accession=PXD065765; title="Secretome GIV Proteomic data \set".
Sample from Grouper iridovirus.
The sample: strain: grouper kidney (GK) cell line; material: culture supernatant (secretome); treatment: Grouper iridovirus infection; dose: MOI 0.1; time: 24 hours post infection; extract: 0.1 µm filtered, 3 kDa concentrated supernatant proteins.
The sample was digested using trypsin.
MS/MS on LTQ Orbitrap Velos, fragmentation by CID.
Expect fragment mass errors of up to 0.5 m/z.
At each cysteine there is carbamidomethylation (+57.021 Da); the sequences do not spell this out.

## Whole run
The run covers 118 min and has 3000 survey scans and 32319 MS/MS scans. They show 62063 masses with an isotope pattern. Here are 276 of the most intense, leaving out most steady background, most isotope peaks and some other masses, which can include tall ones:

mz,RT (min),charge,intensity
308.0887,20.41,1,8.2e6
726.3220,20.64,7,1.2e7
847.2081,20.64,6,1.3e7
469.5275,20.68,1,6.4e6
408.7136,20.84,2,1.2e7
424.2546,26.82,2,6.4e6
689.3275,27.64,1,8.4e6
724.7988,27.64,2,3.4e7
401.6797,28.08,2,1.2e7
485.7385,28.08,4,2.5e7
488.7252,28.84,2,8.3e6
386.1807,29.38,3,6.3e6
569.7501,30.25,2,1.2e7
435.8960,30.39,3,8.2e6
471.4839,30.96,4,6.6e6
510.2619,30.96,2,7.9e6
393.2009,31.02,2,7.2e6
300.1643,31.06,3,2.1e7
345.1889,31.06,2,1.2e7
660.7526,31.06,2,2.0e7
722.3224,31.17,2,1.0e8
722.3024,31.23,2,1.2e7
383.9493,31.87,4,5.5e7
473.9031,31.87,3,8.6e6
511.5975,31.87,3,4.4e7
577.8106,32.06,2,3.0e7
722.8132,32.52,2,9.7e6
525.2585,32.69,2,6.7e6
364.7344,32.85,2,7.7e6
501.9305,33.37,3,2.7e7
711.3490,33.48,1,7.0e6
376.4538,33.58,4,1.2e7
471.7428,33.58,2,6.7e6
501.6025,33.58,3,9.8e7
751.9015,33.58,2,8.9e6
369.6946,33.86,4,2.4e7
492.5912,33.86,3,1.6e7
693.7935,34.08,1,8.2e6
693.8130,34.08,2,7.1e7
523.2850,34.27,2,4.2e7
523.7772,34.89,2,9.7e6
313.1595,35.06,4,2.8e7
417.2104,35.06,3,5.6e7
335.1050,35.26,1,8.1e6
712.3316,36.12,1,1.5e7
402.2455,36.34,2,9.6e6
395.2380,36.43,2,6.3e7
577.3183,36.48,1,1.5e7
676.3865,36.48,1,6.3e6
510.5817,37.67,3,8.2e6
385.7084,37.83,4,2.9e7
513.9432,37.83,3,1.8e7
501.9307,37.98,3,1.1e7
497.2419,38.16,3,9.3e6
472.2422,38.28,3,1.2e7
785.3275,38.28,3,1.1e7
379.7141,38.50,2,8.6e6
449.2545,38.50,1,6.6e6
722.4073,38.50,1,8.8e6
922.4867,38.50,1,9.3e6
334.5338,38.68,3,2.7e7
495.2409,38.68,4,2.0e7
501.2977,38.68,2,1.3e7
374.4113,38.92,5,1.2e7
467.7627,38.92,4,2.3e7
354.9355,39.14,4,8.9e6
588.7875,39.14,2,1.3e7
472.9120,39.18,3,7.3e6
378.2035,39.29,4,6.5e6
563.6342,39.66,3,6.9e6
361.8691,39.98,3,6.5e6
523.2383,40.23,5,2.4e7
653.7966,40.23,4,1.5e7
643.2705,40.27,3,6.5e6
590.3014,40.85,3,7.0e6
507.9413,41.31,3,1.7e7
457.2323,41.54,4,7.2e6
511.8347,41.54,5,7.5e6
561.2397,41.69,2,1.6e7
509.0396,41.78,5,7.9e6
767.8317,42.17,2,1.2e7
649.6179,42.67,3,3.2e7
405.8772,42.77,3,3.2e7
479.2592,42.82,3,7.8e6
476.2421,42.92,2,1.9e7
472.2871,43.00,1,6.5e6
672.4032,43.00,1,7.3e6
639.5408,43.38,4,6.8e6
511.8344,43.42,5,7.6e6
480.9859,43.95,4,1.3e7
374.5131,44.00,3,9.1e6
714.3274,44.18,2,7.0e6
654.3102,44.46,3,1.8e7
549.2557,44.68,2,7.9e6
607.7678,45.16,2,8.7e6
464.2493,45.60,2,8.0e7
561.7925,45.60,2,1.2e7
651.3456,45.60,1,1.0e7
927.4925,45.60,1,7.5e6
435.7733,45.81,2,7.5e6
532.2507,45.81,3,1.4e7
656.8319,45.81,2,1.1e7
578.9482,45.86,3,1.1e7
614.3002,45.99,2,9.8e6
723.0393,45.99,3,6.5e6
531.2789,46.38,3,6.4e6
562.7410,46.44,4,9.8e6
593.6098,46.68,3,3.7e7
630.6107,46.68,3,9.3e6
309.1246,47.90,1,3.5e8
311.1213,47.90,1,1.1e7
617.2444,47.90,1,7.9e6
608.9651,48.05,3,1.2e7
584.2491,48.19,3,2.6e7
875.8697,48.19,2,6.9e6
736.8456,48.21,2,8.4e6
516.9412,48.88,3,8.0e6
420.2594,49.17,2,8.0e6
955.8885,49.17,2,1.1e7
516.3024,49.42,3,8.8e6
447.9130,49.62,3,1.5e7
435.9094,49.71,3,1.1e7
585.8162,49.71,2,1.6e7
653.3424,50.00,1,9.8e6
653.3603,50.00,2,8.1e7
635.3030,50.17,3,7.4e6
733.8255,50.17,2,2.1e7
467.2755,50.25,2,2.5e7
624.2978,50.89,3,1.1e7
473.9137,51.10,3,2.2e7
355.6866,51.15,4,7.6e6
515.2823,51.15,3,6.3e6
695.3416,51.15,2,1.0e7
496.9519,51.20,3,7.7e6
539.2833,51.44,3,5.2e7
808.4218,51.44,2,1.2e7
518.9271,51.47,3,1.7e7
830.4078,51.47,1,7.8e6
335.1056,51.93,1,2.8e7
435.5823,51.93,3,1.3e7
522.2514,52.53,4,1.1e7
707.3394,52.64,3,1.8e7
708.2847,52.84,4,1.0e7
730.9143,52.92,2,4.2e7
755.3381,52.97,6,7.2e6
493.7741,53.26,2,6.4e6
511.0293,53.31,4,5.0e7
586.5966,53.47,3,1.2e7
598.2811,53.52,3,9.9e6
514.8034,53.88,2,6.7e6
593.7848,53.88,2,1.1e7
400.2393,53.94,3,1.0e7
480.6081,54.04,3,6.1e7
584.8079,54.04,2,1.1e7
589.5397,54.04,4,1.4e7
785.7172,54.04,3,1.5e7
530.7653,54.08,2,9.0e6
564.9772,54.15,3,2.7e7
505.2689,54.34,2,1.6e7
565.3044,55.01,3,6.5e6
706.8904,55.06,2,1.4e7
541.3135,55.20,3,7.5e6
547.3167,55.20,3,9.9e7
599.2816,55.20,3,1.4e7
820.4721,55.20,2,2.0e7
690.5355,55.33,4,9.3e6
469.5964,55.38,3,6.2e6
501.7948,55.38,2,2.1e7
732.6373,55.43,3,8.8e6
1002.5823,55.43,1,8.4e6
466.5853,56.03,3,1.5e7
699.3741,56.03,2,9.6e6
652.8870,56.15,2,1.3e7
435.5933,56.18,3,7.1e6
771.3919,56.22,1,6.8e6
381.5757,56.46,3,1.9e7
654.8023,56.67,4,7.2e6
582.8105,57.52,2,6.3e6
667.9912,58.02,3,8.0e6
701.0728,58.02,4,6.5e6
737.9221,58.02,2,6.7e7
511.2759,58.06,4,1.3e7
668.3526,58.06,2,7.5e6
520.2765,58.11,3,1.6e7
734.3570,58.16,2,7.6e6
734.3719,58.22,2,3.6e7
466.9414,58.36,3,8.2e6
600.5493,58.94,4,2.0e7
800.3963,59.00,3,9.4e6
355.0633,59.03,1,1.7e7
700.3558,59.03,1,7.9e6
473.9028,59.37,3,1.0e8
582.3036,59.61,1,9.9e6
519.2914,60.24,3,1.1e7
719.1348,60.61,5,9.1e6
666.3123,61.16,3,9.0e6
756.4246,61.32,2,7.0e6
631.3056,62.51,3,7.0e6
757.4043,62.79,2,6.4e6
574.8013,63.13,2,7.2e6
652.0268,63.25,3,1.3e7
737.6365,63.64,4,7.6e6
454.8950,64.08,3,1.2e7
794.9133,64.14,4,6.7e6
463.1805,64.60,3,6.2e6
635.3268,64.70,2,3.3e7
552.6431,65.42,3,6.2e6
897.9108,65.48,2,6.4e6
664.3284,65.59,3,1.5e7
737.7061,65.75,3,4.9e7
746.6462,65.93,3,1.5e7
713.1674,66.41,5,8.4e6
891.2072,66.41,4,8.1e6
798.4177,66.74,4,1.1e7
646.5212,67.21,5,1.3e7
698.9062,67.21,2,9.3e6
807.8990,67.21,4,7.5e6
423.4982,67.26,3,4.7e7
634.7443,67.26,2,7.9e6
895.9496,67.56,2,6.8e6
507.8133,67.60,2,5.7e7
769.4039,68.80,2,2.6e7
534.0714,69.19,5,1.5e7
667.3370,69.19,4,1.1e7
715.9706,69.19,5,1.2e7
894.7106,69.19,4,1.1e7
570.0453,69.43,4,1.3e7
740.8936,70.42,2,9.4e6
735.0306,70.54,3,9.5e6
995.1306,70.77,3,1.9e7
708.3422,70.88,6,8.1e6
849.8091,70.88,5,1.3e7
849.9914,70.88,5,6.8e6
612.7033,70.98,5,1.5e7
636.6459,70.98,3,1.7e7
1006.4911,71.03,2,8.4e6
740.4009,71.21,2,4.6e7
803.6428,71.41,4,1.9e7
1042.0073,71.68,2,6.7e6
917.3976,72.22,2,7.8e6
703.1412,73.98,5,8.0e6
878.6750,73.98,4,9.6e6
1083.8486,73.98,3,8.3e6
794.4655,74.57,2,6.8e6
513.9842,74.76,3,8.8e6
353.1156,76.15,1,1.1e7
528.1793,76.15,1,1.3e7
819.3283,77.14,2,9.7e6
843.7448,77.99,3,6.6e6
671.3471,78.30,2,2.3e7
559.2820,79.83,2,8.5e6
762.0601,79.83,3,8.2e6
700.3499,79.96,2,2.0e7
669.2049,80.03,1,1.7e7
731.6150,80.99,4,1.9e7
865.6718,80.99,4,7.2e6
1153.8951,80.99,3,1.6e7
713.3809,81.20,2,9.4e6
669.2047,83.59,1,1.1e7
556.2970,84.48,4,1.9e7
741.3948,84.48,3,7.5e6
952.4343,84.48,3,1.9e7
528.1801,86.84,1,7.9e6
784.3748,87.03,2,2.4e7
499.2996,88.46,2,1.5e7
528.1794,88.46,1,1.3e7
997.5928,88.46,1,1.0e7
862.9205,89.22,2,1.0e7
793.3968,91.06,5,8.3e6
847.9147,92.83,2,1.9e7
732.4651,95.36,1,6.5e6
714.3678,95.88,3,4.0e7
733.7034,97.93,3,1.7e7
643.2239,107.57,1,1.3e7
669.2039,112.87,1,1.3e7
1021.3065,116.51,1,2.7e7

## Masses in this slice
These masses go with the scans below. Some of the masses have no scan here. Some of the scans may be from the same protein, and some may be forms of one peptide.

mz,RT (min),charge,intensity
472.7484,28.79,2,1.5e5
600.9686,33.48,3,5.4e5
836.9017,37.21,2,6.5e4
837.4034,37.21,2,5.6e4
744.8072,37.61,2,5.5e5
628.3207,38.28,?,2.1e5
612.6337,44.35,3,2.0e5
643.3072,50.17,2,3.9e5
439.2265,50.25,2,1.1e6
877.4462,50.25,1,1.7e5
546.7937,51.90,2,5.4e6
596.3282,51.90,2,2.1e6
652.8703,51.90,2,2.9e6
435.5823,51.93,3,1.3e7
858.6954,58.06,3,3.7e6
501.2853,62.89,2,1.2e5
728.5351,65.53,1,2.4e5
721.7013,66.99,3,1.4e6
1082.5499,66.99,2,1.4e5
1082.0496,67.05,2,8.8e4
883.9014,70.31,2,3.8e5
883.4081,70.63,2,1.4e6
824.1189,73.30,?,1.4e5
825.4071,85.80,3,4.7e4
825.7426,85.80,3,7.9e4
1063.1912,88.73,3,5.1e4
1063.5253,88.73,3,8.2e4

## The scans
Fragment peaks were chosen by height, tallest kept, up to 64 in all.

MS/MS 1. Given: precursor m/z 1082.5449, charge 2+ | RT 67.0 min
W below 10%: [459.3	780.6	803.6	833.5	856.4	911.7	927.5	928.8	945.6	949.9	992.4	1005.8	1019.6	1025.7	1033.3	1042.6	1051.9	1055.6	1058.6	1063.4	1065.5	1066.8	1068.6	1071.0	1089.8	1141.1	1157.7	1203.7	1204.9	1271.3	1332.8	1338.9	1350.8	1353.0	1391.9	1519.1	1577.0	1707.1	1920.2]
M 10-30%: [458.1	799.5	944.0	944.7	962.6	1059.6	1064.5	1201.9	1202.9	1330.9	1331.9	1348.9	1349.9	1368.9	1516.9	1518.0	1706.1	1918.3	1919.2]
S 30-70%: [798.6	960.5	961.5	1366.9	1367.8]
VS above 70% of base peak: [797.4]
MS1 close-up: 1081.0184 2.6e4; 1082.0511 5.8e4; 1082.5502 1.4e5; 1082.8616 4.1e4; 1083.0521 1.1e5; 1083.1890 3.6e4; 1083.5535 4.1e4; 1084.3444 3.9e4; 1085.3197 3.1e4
Fragment annotation: y4 458.1 | y7 797.4 | y8 960.5 | y10 1201.9 | y11 1330.9 | y12 1516.9 | y15^2 944.0 | b6 833.5 | b10 1366.9 | b12 1577.0 | b13 1706.1 | b15 1918.3 | y7-NH3 780.6 | b7-H2O 944.7 | b8-NH3 1058.6 | b10-H2O 1348.9 | b10-NH3 1349.9 | a10 1338.9 | y4 iso1 459.3 | y7 iso1 798.6 | y8 iso1 961.5 | y10 iso1 1202.9 | b10-NH3 iso1 1350.8 | b10 iso1 1367.8 | b13 iso1 1707.1 | b15 iso1 1919.2
Best match: YINQQWELKYPIEPDAR via the M+1 peak 99%
Protein: Sema domain-containing protein (GIV87, Q5GAC9)

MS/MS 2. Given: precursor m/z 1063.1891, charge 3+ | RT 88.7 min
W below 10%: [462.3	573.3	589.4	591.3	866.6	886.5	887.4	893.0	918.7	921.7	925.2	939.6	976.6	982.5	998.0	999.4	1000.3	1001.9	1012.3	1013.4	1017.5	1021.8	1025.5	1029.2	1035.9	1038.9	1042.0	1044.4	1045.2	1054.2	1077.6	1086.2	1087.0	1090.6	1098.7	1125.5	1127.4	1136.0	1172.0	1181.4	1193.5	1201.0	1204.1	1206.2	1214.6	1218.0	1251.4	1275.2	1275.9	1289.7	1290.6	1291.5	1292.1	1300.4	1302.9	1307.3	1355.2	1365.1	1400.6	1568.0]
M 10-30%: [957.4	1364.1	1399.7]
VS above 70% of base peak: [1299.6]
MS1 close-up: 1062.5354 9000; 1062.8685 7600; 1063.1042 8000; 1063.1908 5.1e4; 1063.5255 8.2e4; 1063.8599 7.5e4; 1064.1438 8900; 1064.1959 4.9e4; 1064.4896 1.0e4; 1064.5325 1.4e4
Fragment annotation: y5 589.4 | y9 1001.9 | y18^2 957.4 | y21^2 1136.0 | y24^2 1299.6 | y25^2 1364.1 | b6 591.3 | b9 918.7 | b10 1017.5 | b12 1275.9 | b6-H2O 573.3
Best match: DAGFAEPTEVEEPSNDVVTAKDLLALTEAR 90%
Protein: SAP domain-containing protein (GIV09, Q5GAK7)

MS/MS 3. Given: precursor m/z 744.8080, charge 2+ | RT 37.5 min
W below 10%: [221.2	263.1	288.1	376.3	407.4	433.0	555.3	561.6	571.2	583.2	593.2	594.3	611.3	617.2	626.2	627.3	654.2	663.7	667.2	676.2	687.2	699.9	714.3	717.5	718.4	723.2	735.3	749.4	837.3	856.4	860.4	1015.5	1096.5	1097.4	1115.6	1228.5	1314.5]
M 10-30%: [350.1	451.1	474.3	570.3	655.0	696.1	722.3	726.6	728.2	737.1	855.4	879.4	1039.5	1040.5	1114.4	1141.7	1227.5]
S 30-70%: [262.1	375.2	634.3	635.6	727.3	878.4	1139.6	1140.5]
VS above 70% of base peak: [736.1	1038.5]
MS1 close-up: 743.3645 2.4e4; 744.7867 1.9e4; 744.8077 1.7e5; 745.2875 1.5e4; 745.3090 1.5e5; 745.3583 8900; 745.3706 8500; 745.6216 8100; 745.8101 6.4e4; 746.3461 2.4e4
Fragment annotation: y2 262.1 | y3 375.2 | y4 474.3 | y5 634.3 | y6 749.4 | y7 878.4 | y8 1038.5 | y9 1139.6 | y9^2 570.3 | b2 221.2 | b3 350.1 | b4 451.1 | b5 611.3 | b7 855.4 | b8 1015.5 | b9 1114.4 | b10 1227.5 | b11 1314.5 | y7-H2O 860.4 | y11-H2O^2 654.2 | b4-H2O 433.0 | b5-H2O 593.2 | b6-H2O 722.3 | b7-H2O 837.3 | b9-H2O 1096.5 | a5 583.2 | p-H2O^2 736.1 | y3 iso1 376.3 | b7 iso1 856.4 | y7 iso1 879.4 | y8 iso1 1039.5 | b9 iso1 1115.6 | y9 iso1 1140.5 | b10 iso1 1228.5
Best match: YGETCEDCVLSR 99%
Protein: Sema domain-containing protein (GIV87, Q5GAC9)

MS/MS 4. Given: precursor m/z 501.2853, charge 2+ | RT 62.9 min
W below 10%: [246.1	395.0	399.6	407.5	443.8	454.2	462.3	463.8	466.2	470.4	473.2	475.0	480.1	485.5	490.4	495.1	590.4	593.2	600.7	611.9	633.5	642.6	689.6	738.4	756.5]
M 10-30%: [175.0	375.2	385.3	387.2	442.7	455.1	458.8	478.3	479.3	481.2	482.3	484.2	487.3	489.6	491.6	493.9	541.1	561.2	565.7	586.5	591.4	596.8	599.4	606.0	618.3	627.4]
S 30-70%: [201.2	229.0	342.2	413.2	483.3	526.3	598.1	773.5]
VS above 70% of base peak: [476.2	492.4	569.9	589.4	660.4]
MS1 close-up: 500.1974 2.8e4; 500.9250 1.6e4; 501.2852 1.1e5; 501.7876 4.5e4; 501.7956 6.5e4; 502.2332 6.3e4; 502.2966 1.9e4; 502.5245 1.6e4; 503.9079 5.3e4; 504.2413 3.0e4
Fragment annotation: y1 175.0 | y2 246.1 | y3 375.2 | y4 476.2 | y5 589.4 | y6 660.4 | y7 773.5 | y7^2 387.2 | b2 229.0 | b3 342.2 | b4 413.2 | b5 526.3 | b6 627.4 | b7-H2O 738.4 | a2 201.2 | p-H2O^2 492.4 | y5 iso1 590.4
Best match: DLLALTEAR 99%
Protein: SAP domain-containing protein (GIV09, Q5GAK7)

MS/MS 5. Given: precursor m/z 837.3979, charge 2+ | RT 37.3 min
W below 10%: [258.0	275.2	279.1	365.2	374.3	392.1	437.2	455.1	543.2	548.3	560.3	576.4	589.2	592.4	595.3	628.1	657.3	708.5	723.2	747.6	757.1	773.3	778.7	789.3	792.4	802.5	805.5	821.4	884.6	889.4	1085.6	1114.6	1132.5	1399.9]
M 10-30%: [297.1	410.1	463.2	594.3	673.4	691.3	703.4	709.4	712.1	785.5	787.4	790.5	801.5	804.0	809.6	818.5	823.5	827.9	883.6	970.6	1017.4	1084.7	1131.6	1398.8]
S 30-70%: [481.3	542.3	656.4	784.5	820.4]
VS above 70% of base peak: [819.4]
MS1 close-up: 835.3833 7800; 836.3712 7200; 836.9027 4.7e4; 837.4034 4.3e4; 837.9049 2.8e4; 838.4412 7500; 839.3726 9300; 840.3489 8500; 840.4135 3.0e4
Fragment annotation: y2 275.2 | y3 374.3 | y5 542.3 | y6 656.4 | y7 784.5 | y8 883.6 | y9 970.6 | y10 1084.7 | y15^2 801.5 | b6 589.2 | b7 703.4 | b8 790.5 | b9 889.4 | b10 1017.4 | b11 1131.6 | b14 1398.8 | b8-NH3 773.3 | b11-NH3 1114.6 | p-H2O^2 827.9 | y5 iso1 543.2 | y6 iso1 657.3 | y7 iso1 785.5 | y8 iso1 884.6 | y10 iso1 1085.6 | b11 iso1 1132.5 | b14 iso1 1399.9
Best match: AAADMENSVQNPAVQK via the M+1 peak 99%
Protein: SAP domain-containing protein (GIV09, Q5GAK7)

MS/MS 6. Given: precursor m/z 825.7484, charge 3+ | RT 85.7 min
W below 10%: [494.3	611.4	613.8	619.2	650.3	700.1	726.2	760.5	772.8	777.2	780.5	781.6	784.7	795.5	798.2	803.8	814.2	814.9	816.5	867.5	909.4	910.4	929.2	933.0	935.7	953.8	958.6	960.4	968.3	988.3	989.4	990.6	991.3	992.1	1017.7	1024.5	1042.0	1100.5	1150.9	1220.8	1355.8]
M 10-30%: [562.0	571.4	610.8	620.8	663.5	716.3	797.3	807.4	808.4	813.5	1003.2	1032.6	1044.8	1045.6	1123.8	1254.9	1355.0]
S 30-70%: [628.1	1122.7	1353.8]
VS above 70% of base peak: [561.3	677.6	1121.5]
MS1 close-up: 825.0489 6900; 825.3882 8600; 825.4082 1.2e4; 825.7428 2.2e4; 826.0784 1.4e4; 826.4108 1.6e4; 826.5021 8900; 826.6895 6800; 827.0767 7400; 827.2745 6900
Fragment annotation: y4 494.3 | y8 909.4 | y9 1024.5 | y10 1121.5 | y10^2 561.3 | y11 1220.8 | y11^2 610.8 | y13^2 716.3 | y14^2 772.8 | y19^2 1042.0 | b8 816.5 | b10 1044.8 | b11^2 571.4 | b12 1254.9 | b12^2 628.1 | b13 1353.8 | b13^2 677.6 | b14^2 726.2 | b19^2 991.3 | b22^2 1150.9 | y5-NH3 663.5 | y8 iso1 910.4 | y10 iso1 1122.7 | b13 iso1 1355.0
Best match: GYGDPIRGDLPIVPDDGGWFATR via the M+1 peak 99%
Protein: Uncharacterized protein (GIV16, Q5GAK0)

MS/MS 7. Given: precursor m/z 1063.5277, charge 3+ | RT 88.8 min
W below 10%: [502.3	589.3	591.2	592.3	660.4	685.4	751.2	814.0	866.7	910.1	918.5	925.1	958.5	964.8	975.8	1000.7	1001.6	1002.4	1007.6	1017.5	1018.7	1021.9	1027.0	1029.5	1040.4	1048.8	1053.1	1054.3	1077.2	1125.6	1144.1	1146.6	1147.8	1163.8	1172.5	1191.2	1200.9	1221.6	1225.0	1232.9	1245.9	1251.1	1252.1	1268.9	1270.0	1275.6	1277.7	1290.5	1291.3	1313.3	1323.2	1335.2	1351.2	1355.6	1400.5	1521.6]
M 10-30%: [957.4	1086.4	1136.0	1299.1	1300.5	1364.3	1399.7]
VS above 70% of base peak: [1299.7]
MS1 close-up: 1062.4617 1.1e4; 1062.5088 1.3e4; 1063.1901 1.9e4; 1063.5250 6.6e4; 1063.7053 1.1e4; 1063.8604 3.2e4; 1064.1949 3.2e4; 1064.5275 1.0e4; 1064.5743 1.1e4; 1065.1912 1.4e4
Against scan 2, the neutral mass is about 1.02 Da heavier. Shared peaks include that scan's b6, b10, y9, y18^2, y21^2, y24^2 and y25^2.
Fragment annotation: y6 660.4 | y9 1001.6 | y18^2 957.4 | y21^2 1136.0 | y24^2 1299.7 | y25^2 1364.3 | y26^2 1399.7 | b6 591.2 | b10 1017.5 | b11 1146.6 | y19^2 or b20-H2O^2 1021.9 | y20^2 or b21-NH3^2 1086.4 | b6 iso1 592.3
Best match: DAGFAEPTEVEEPSN[+0.9840]DVVTAKDLLALTEAR 90%
Protein: SAP domain-containing protein (GIV09, Q5GAK7)

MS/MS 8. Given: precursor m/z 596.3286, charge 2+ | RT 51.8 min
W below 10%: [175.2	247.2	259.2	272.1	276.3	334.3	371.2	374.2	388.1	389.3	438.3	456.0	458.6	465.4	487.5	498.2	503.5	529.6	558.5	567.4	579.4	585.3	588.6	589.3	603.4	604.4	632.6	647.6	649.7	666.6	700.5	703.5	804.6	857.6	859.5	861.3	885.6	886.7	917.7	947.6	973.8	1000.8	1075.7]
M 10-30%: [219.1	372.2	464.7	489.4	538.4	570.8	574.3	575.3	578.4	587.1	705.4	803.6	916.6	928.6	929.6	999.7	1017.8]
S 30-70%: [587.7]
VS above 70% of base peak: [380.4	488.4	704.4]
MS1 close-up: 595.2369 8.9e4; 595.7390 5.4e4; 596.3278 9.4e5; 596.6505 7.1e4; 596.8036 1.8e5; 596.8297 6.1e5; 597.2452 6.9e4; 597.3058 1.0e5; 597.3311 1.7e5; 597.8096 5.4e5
Fragment annotation: y1 175.2 | y2 276.3 | y3 389.3 | y4 488.4 | y5 603.4 | y6^2 380.4 | b2 247.2 | b5 589.3 | b6 704.4 | b7 803.6 | b8 916.6 | y2-NH3 259.2 | y3-NH3 372.2 | y5-H2O 585.3 | y7-NH3 857.6 | y8-NH3 928.6 | y9-NH3 1075.7 | b9-H2O 999.7 | a2 219.1 | p-H2O^2 587.7 | y4 iso1 489.4 | y5 iso1 604.4 | b6 iso1 705.4 | b7 iso1 804.6 | b8 iso1 917.7 | y8-NH3 iso1 929.6 | b9-H2O iso1 1000.8
Best match: VFADRDVITR 99%
Protein: Sema domain-containing protein (GIV87, Q5GAC9)

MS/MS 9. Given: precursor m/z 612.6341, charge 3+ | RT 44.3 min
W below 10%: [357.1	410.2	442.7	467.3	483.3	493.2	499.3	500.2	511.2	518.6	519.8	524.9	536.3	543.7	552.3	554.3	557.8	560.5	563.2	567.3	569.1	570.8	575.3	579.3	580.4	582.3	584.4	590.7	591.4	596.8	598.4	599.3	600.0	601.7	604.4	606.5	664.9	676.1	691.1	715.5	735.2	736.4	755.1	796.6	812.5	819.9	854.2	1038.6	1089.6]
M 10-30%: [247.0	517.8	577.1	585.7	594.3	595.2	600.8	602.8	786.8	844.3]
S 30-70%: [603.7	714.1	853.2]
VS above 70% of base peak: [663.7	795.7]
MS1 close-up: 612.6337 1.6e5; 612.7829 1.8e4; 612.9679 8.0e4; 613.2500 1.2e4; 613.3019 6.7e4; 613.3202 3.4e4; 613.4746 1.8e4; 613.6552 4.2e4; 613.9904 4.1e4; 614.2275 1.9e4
Fragment annotation: y12^2 663.7 | y13^2 714.1 | y14^2 795.7 | y15^2 853.2 | b2 247.0 | b3 410.2 | b4 511.2 | y5-H2O 582.3 | b4-H2O 493.2 | y15-H2O^2 or y15-NH3^2 844.3
Best match: MDYTPQNADSLEKPVK 99%
Protein: SAP domain-containing protein (GIV09, Q5GAK7)

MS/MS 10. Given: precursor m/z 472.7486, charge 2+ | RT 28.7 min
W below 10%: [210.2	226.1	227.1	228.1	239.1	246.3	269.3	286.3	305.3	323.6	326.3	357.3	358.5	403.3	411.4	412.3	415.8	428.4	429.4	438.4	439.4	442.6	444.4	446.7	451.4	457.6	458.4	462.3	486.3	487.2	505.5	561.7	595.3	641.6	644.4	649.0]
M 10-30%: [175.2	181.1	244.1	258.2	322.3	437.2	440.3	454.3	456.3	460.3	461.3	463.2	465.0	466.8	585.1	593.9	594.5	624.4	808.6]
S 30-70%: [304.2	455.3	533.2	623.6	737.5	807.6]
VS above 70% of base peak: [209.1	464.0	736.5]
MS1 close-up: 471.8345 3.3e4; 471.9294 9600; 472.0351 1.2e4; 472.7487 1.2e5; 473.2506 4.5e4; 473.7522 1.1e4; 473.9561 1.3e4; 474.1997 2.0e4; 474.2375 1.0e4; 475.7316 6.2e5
Fragment annotation: y1 175.2 | y2 304.2 | y3 403.3 | y4 460.3 | y6 736.5 | y7 807.6 | b2 209.1 | b3 322.3 | y2-H2O 286.3 | p-H2O^2 464.0 | y6 iso1 737.5 | y7 iso1 808.6
Best match: HALYGVER 98%
Protein: SAP domain-containing protein (GIV09, Q5GAK7)

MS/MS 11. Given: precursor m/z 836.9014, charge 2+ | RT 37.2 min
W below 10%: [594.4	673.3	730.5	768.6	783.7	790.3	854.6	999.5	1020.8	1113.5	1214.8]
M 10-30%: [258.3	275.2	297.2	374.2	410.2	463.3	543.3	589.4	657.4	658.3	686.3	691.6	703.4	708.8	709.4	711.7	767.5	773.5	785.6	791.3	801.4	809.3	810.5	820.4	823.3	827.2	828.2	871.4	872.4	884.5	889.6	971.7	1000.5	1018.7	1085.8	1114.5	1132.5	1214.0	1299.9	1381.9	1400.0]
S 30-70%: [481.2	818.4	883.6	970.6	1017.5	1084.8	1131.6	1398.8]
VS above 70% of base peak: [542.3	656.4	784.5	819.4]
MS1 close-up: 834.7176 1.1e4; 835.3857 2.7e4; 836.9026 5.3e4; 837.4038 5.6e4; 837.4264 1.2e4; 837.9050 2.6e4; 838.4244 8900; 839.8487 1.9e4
Fragment annotation: y2 275.2 | y3 374.2 | y5 542.3 | y6 656.4 | y7 784.5 | y8 883.6 | y9 970.6 | y10 1084.8 | y13^2 730.5 | y15^2 801.4 | b6 589.4 | b7 703.4 | b8 790.3 | b10 1017.5 | b11 1131.6 | b14 1398.8 | y2-NH3 258.3 | y7-NH3 767.5 | b7-NH3 686.3 | b9-H2O 871.4 | b9-NH3 872.4 | b10-H2O 999.5 | b10-NH3 1000.5 | b11-H2O 1113.5 | b11-NH3 1114.5 | p-H2O^2 828.2 | y5 iso1 543.3 | y6 iso1 657.4 | y7-NH3 iso1 768.6 | y7 iso1 785.6 | y8 iso1 884.5 | y9 iso1 971.7 | y10 iso1 1085.8 | b11 iso1 1132.5 | b14 iso1 1400.0
Best match: AAADMENSVQNPAVQK 99%
Protein: SAP domain-containing protein (GIV09, Q5GAK7)

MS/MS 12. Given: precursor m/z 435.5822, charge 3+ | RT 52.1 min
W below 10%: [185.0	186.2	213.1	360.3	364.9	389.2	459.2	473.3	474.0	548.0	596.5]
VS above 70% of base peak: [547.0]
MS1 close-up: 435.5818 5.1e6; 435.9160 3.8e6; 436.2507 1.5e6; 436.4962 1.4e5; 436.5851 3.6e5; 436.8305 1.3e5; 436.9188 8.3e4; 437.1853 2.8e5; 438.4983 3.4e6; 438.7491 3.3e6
Fragment annotation: y8^2 473.3 | y9^2 547.0 | y10^2 596.5 | b2 213.1 | a2 185.0
Best match: LVFADRDVITR 90%
Protein: Sema domain-containing protein (GIV87, Q5GAC9)

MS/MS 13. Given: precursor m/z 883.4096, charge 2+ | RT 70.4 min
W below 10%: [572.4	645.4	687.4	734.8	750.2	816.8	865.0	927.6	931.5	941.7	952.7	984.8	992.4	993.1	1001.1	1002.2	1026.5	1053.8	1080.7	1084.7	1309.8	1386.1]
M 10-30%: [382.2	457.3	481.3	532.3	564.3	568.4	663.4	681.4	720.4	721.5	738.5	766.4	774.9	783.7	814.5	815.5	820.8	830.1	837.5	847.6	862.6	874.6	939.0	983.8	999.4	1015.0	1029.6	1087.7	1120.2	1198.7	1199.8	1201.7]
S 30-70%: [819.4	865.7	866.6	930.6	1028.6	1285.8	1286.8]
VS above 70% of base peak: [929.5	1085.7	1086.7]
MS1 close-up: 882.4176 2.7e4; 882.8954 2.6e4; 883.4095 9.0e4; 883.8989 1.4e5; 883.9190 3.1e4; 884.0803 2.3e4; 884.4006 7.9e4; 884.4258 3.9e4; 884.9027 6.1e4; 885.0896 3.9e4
Fragment annotation: y3 457.3 | y4 572.4 | y6 814.5 | y7 929.5 | y8 1028.6 | y9 1085.7 | y10 1198.7 | y11 1285.8 | b3 382.2 | b4 481.3 | b5 568.4 | b6 681.4 | b7 738.5 | b8 837.5 | b9 952.7 | b10 1080.7 | b6-H2O 663.4 | b7-H2O 720.4 | p-H2O^2 874.6 | b7-H2O iso1 721.5 | y8 iso1 1029.6 | y11 iso1 1286.8
Best match: SMYVSLGVDQNDYFK 99%
Protein: Sema domain-containing protein (GIV87, Q5GAC9)

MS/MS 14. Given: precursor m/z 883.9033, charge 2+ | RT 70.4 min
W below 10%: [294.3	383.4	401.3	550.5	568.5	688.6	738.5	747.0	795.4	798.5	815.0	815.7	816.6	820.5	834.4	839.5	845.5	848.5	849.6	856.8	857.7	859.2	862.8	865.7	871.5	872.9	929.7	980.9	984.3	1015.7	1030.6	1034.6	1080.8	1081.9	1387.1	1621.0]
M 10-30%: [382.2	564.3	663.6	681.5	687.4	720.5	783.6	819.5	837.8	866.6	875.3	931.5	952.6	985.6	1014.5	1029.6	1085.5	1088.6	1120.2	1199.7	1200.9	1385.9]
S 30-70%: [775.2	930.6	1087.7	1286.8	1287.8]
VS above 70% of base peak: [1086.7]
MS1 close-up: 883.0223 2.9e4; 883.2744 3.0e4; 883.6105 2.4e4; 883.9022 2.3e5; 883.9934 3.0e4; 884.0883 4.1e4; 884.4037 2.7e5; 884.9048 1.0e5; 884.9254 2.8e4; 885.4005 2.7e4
Relative to scan 13, the neutral mass is about 0.99 Da heavier. Shared peaks include that scan's b3, b5, b6, b7, b9 and b10.
Fragment annotation: y2 294.3 | y5 687.4 | y6 815.7 | y7 930.6 | y8 1029.6 | y9 1086.7 | y10 1199.7 | y11 1286.8 | y12 1385.9 | y13^2 775.2 | b3 382.2 | b5 568.5 | b6 681.5 | b7 738.5 | b9 952.6 | b10 1080.8 | b14 1621.0 | y6-NH3 798.5 | b5-H2O 550.5 | b6-H2O 663.6 | b7-H2O 720.5 | b8-H2O 819.5 | p-H2O^2 875.3 | b3 iso1 383.4 | y5 iso1 688.6 | b8-H2O iso1 820.5 | y7 iso1 931.5 | y8 iso1 1030.6 | y9 iso1 1087.7 | y10 iso1 1200.9 | y11 iso1 1287.8
Best match: SMYVSLGVDQN[+0.9840]DYFK 90%
Protein: Sema domain-containing protein (GIV87, Q5GAC9)

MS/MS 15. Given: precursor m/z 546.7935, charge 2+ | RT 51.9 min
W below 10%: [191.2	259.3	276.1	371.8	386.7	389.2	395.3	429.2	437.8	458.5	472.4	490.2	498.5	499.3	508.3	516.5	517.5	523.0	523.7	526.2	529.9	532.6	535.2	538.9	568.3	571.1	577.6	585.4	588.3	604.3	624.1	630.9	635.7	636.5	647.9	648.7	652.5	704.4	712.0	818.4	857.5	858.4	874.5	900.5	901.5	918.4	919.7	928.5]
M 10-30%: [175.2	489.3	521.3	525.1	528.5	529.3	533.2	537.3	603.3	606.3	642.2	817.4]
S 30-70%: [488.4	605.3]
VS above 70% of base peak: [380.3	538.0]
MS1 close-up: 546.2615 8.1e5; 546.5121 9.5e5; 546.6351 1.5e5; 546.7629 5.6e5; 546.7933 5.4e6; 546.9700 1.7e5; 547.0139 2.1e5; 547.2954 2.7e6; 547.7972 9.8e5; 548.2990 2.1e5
Compared with scan 8, the neutral mass is about 99.07 Da lighter. The two peak together, so the shorter may have broken off the longer in the ion source. Shared peaks include scan 8's y1, y2, y3, y4, y5 and y6^2. Shifted by that mass: that scan's b6 to 605.3 (b5 here), b7 to 704.4 (b6 here), b8 to 817.4 (b7 here).
Fragment annotation: y1 175.2 | y2 276.1 | y3 389.2 | y4 488.4 | y5 603.3 | y6^2 380.3 | y7 874.5 | y7^2 437.8 | b5 605.3 | b6 704.4 | b7 817.4 | b8 918.4 | y5-H2O 585.4 | y7-NH3 857.5 | y8-NH3 928.5 | b5-NH3 588.3 | b8-H2O 900.5 | p-H2O^2 538.0 | y4 iso1 489.3 | y5 iso1 604.3 | b5 iso1 606.3 | b7 iso1 818.4 | y7-NH3 iso1 858.4
Best match: FADRDVITR 99%
Protein: Sema domain-containing protein (GIV87, Q5GAC9)

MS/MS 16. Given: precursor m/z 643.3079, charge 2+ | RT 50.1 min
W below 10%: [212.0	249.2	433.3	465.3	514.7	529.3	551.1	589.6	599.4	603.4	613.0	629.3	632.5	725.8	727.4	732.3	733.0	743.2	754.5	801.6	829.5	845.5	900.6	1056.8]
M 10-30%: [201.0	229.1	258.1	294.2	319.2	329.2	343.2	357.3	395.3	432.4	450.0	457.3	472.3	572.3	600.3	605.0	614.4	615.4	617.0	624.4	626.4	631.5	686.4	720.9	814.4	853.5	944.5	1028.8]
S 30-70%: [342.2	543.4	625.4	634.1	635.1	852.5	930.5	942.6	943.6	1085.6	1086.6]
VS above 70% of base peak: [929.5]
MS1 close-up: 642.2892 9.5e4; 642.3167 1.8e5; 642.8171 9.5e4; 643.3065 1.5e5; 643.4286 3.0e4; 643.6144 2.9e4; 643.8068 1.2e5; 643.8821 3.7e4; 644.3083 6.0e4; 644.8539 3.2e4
Relative to scan 13, the neutral mass is about 480.20 Da lighter. Recurring here: that scan's y3, y4, y6, y7 and y9. Shifted by that mass: that scan's b7 to 258.1 (b3 here), b8 to 357.3 (b4 here), b9 to 472.3 (b5 here), b10 to 600.3 (b6 here).
Fragment annotation: y2 294.2 | y3 457.3 | y4 572.3 | y5 686.4 | y6 814.4 | y7 929.5 | y7^2 465.3 | y8^2 514.7 | y9 1085.6 | y9^2 543.4 | b3 258.1 | b4 357.3 | b5 472.3 | b6 600.3 | b8 829.5 | a4 329.2 | a8 801.6 | p-H2O^2 634.1 | y7 iso1 930.5 | y9 iso1 1086.6
Best match: SLGVDQNDYFK 99%
Protein: Sema domain-containing protein (GIV87, Q5GAC9)

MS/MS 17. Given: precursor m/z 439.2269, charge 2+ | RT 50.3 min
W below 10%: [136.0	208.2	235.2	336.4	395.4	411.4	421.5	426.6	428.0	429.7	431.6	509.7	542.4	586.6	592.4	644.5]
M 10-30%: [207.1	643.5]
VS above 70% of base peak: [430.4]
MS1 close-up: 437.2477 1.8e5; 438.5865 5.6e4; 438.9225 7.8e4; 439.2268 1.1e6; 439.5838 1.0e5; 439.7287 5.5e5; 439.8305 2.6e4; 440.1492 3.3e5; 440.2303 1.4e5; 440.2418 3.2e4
Fragment annotation: y3 395.4 | y4 542.4 | y5 643.5 | b2 235.2 | a2 207.1 | p-H2O^2 430.4 | imm Y 136.0 | y5 iso1 644.5
Best match: AYTFFTK 90%
Protein: Sema domain-containing protein (GIV87, Q5GAC9)

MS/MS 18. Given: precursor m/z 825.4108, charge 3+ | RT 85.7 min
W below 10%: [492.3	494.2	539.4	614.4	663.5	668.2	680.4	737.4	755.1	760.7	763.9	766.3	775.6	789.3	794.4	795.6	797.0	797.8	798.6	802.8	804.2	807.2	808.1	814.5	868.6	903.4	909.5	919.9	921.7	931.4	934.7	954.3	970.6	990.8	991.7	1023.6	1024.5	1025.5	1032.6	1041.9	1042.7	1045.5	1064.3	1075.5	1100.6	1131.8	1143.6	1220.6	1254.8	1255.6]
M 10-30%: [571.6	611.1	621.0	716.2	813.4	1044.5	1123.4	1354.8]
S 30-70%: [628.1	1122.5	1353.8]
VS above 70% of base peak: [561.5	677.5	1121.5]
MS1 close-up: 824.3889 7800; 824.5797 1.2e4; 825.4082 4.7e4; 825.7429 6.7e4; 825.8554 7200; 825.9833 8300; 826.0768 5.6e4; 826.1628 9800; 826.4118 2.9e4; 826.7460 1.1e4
Fragment annotation: y4 494.2 | y5 680.4 | y6 737.4 | y7 794.4 | y8 909.5 | y9 1024.5 | y10 1121.5 | y10^2 561.5 | y11 1220.6 | y11^2 611.1 | y13^2 716.2 | y19^2 1041.9 | b9 931.4 | b10 1044.5 | b11^2 571.6 | b12 1254.8 | b12^2 628.1 | b13 1353.8 | b13^2 677.5 | y9 iso1 1025.5 | b10 iso1 1045.5 | y10 iso1 1122.5 | b12 iso1 1255.6 | b13 iso1 1354.8
Best match: GYGDPIRGDLPIVPDDGGWFATR 99%
Protein: Uncharacterized protein (GIV16, Q5GAK0)

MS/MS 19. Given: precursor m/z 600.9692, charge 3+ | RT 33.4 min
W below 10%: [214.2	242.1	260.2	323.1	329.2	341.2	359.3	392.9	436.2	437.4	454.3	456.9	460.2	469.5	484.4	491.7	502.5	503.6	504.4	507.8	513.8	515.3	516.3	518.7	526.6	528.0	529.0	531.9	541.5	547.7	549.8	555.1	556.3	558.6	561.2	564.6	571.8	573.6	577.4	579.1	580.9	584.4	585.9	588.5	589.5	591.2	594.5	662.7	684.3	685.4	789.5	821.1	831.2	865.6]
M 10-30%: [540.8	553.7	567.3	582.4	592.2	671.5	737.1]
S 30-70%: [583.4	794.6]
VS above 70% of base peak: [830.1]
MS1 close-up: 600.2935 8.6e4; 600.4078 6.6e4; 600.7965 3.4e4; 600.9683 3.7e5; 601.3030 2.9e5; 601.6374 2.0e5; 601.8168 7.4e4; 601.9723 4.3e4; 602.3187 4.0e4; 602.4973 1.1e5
Fragment annotation: y10^2 549.8 | y12^2 671.5 | y13^2 737.1 | y14^2 794.6 | y15^2 830.1 | y15^3 553.7 | y16^2 865.6 | b3 214.2 | b5 460.2 | y4-H2O 484.4 | y10-H2O^2 540.8
Best match: AAADMENSVQNPAVQKK 99%
Protein: SAP domain-containing protein (GIV09, Q5GAK7)

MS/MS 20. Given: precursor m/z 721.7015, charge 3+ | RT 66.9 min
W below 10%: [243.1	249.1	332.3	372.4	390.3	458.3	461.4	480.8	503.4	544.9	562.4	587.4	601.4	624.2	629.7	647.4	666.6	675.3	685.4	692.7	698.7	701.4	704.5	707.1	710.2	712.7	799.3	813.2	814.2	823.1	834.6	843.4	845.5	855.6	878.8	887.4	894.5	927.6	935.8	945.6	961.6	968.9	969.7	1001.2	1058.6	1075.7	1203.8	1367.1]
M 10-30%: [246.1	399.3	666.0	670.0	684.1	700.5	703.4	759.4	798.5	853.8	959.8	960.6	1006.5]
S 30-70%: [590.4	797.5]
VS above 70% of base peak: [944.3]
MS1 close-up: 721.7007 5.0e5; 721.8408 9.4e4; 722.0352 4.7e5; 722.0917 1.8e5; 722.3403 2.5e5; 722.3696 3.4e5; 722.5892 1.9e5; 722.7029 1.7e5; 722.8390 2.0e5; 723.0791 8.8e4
Fragment annotation: y2 246.1 | y4 458.3 | y5 587.4 | y6 700.5 | y7 797.5 | y7^2 399.3 | y8^2 480.8 | y9^2 544.9 | y10^2 601.4 | y11^2 666.0 | y13^2 823.1 | y14^2 887.4 | y15^2 944.3 | b5 647.4 | b8 1075.7 | b9 1203.8 | b10^2 684.1 | b13^2 853.8 | b15^2 959.8 | b7-NH3 945.6 | b10-H2O^2 or b10-NH3^2 675.3 | y6 iso1 701.4 | y7 iso1 798.5
Best match: YINQQWELKYPIEPDAR 99%
Protein: Sema domain-containing protein (GIV87, Q5GAC9)

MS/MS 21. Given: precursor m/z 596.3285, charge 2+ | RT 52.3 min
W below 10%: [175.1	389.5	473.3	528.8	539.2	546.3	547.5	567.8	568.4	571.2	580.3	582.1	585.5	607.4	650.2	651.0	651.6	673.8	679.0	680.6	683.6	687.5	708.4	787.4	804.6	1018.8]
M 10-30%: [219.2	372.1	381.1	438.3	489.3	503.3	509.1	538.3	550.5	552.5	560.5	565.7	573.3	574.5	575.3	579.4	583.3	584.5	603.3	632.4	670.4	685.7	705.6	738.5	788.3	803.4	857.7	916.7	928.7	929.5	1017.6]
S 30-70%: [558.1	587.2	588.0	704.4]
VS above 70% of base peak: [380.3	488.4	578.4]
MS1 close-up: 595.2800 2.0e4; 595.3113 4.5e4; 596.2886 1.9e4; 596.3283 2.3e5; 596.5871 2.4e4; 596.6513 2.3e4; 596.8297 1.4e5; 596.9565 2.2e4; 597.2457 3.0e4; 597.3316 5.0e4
The same precursor as scan 8 and at about the same time. The peaks in common include that scan's b6, b7, y1, y3, y4, y5 and y6^2.
Fragment annotation: y1 175.1 | y3 389.5 | y4 488.4 | y5 603.3 | y6^2 380.3 | y8^2 473.3 | b6 704.4 | b7 803.4 | b9 1017.6 | b6-NH3 687.5 | a2 219.2 | p-H2O^2 587.2 | y4 iso1 489.3 | b6 iso1 705.6 | b7 iso1 804.6 | b9 iso1 1018.8
Best match: VFADRDVITR 99%
Protein: Sema domain-containing protein (GIV87, Q5GAC9)

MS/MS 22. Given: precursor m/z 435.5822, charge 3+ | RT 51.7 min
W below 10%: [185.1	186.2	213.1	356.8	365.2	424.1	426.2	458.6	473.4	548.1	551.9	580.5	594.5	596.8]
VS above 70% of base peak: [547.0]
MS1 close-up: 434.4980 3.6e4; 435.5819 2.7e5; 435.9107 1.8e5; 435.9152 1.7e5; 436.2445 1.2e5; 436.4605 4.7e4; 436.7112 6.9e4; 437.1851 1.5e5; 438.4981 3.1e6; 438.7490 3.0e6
The same precursor as scan 12 and at about the same time. The peaks in common include scan 12's b2, y8^2, y9^2 and y10^2.
Fragment annotation: y8^2 473.4 | y9^2 547.0 | y10^2 596.8 | b2 213.1 | a2 185.1
Best match: LVFADRDVITR 90%
Protein: Sema domain-containing protein (GIV87, Q5GAC9)

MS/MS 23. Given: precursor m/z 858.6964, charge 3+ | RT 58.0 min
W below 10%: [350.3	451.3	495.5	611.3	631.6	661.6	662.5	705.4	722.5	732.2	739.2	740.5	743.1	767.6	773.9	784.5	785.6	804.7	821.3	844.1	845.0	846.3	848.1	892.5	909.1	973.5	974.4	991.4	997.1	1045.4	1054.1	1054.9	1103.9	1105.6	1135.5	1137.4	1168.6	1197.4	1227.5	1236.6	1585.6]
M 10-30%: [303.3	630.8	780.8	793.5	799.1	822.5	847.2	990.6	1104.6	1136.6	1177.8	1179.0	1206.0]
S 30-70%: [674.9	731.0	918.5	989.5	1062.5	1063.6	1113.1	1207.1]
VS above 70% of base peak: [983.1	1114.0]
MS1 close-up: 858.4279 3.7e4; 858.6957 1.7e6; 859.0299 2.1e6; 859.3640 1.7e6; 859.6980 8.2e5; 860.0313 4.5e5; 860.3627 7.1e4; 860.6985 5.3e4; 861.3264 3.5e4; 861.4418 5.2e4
Relative to scan 3, this peptide measures about 1085.47 Da heavier. The peaks in common include that scan's b3, b4, b5 and b10. Shifted by that mass, divided by the ion's charge: that scan's y9^2 to 1113.1 (y19^2 here).
Fragment annotation: y3 303.3 | y6 661.6 | y7 821.3 | y8 892.5 | y9 989.5 | y9^2 495.5 | y10 1104.6 | y11^2 630.8 | y13^2 731.0 | y14^2 780.8 | y18^2 1062.5 | y19^2 1113.1 | y20^2 1177.8 | y20^3 785.6 | b3 350.3 | b4 451.3 | b5 611.3 | b10 1227.5 | b13 1585.6 | b13^2 793.5 | b19^2 1136.6 | y16-H2O^2 909.1 | y17-H2O^2 973.5 | y20-H2O^2 1168.6 | b13-H2O^2 784.5 | y9 iso1 990.6 | y10 iso1 1105.6
Best match: YGETCEDCVLSRDPACGWDGVK 99%
Protein: Sema domain-containing protein (GIV87, Q5GAC9)

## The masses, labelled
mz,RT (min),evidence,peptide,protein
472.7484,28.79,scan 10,HALYGVER,GIV09
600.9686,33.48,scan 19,AAADMENSVQNPAVQKK,GIV09
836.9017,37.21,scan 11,AAADMENSVQNPAVQK,GIV09
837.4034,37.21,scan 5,AAADMENSVQNPAVQK via the M+1 peak,GIV09
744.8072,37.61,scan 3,YGETCEDCVLSR,GIV87
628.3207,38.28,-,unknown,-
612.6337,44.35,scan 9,MDYTPQNADSLEKPVK,GIV09
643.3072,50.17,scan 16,SLGVDQNDYFK,GIV87
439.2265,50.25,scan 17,AYTFFTK,GIV87
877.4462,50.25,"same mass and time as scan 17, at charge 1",AYTFFTK,GIV87
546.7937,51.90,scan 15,FADRDVITR,GIV87
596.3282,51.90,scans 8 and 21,VFADRDVITR,GIV87
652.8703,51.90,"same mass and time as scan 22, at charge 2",LVFADRDVITR,GIV87
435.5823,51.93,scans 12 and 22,LVFADRDVITR,GIV87
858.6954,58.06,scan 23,YGETCEDCVLSRDPACGWDGVK,GIV87
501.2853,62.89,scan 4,DLLALTEAR,GIV09
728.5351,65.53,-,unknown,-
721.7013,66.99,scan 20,YINQQWELKYPIEPDAR,GIV87
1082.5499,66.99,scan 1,YINQQWELKYPIEPDAR via the M+1 peak,GIV87
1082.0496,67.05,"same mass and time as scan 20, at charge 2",YINQQWELKYPIEPDAR,GIV87
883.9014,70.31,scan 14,SMYVSLGVDQN[+0.9840]DYFK,GIV87
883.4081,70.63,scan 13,SMYVSLGVDQNDYFK,GIV87
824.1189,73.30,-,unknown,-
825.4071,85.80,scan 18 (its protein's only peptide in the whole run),GYGDPIRGDLPIVPDDGGWFATR,GIV16 (rests on one peptide)
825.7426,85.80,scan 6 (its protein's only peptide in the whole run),GYGDPIRGDLPIVPDDGGWFATR via the M+1 peak,GIV16 (rests on one peptide)
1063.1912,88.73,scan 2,DAGFAEPTEVEEPSNDVVTAKDLLALTEAR,GIV09
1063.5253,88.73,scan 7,DAGFAEPTEVEEPSN[+0.9840]DVVTAKDLLALTEAR,GIV09

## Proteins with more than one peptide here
- Scans 1, 3, 8, 12, 13, 14, 15, 16, 17, 20, 21, 22 and 23: 9 peptides of Sema domain-containing protein (GIV87, Q5GAC9). These scans cover residues 27-37, 97-111, 205-211, 340-356 and 445-466 of its 574 residues.
- Scans 2, 4, 5, 7, 9, 10, 11 and 19: 6 peptides of SAP domain-containing protein (GIV09, Q5GAK7). These scans cover residues 99-114, 192-229 and 326-342 of its 505 residues.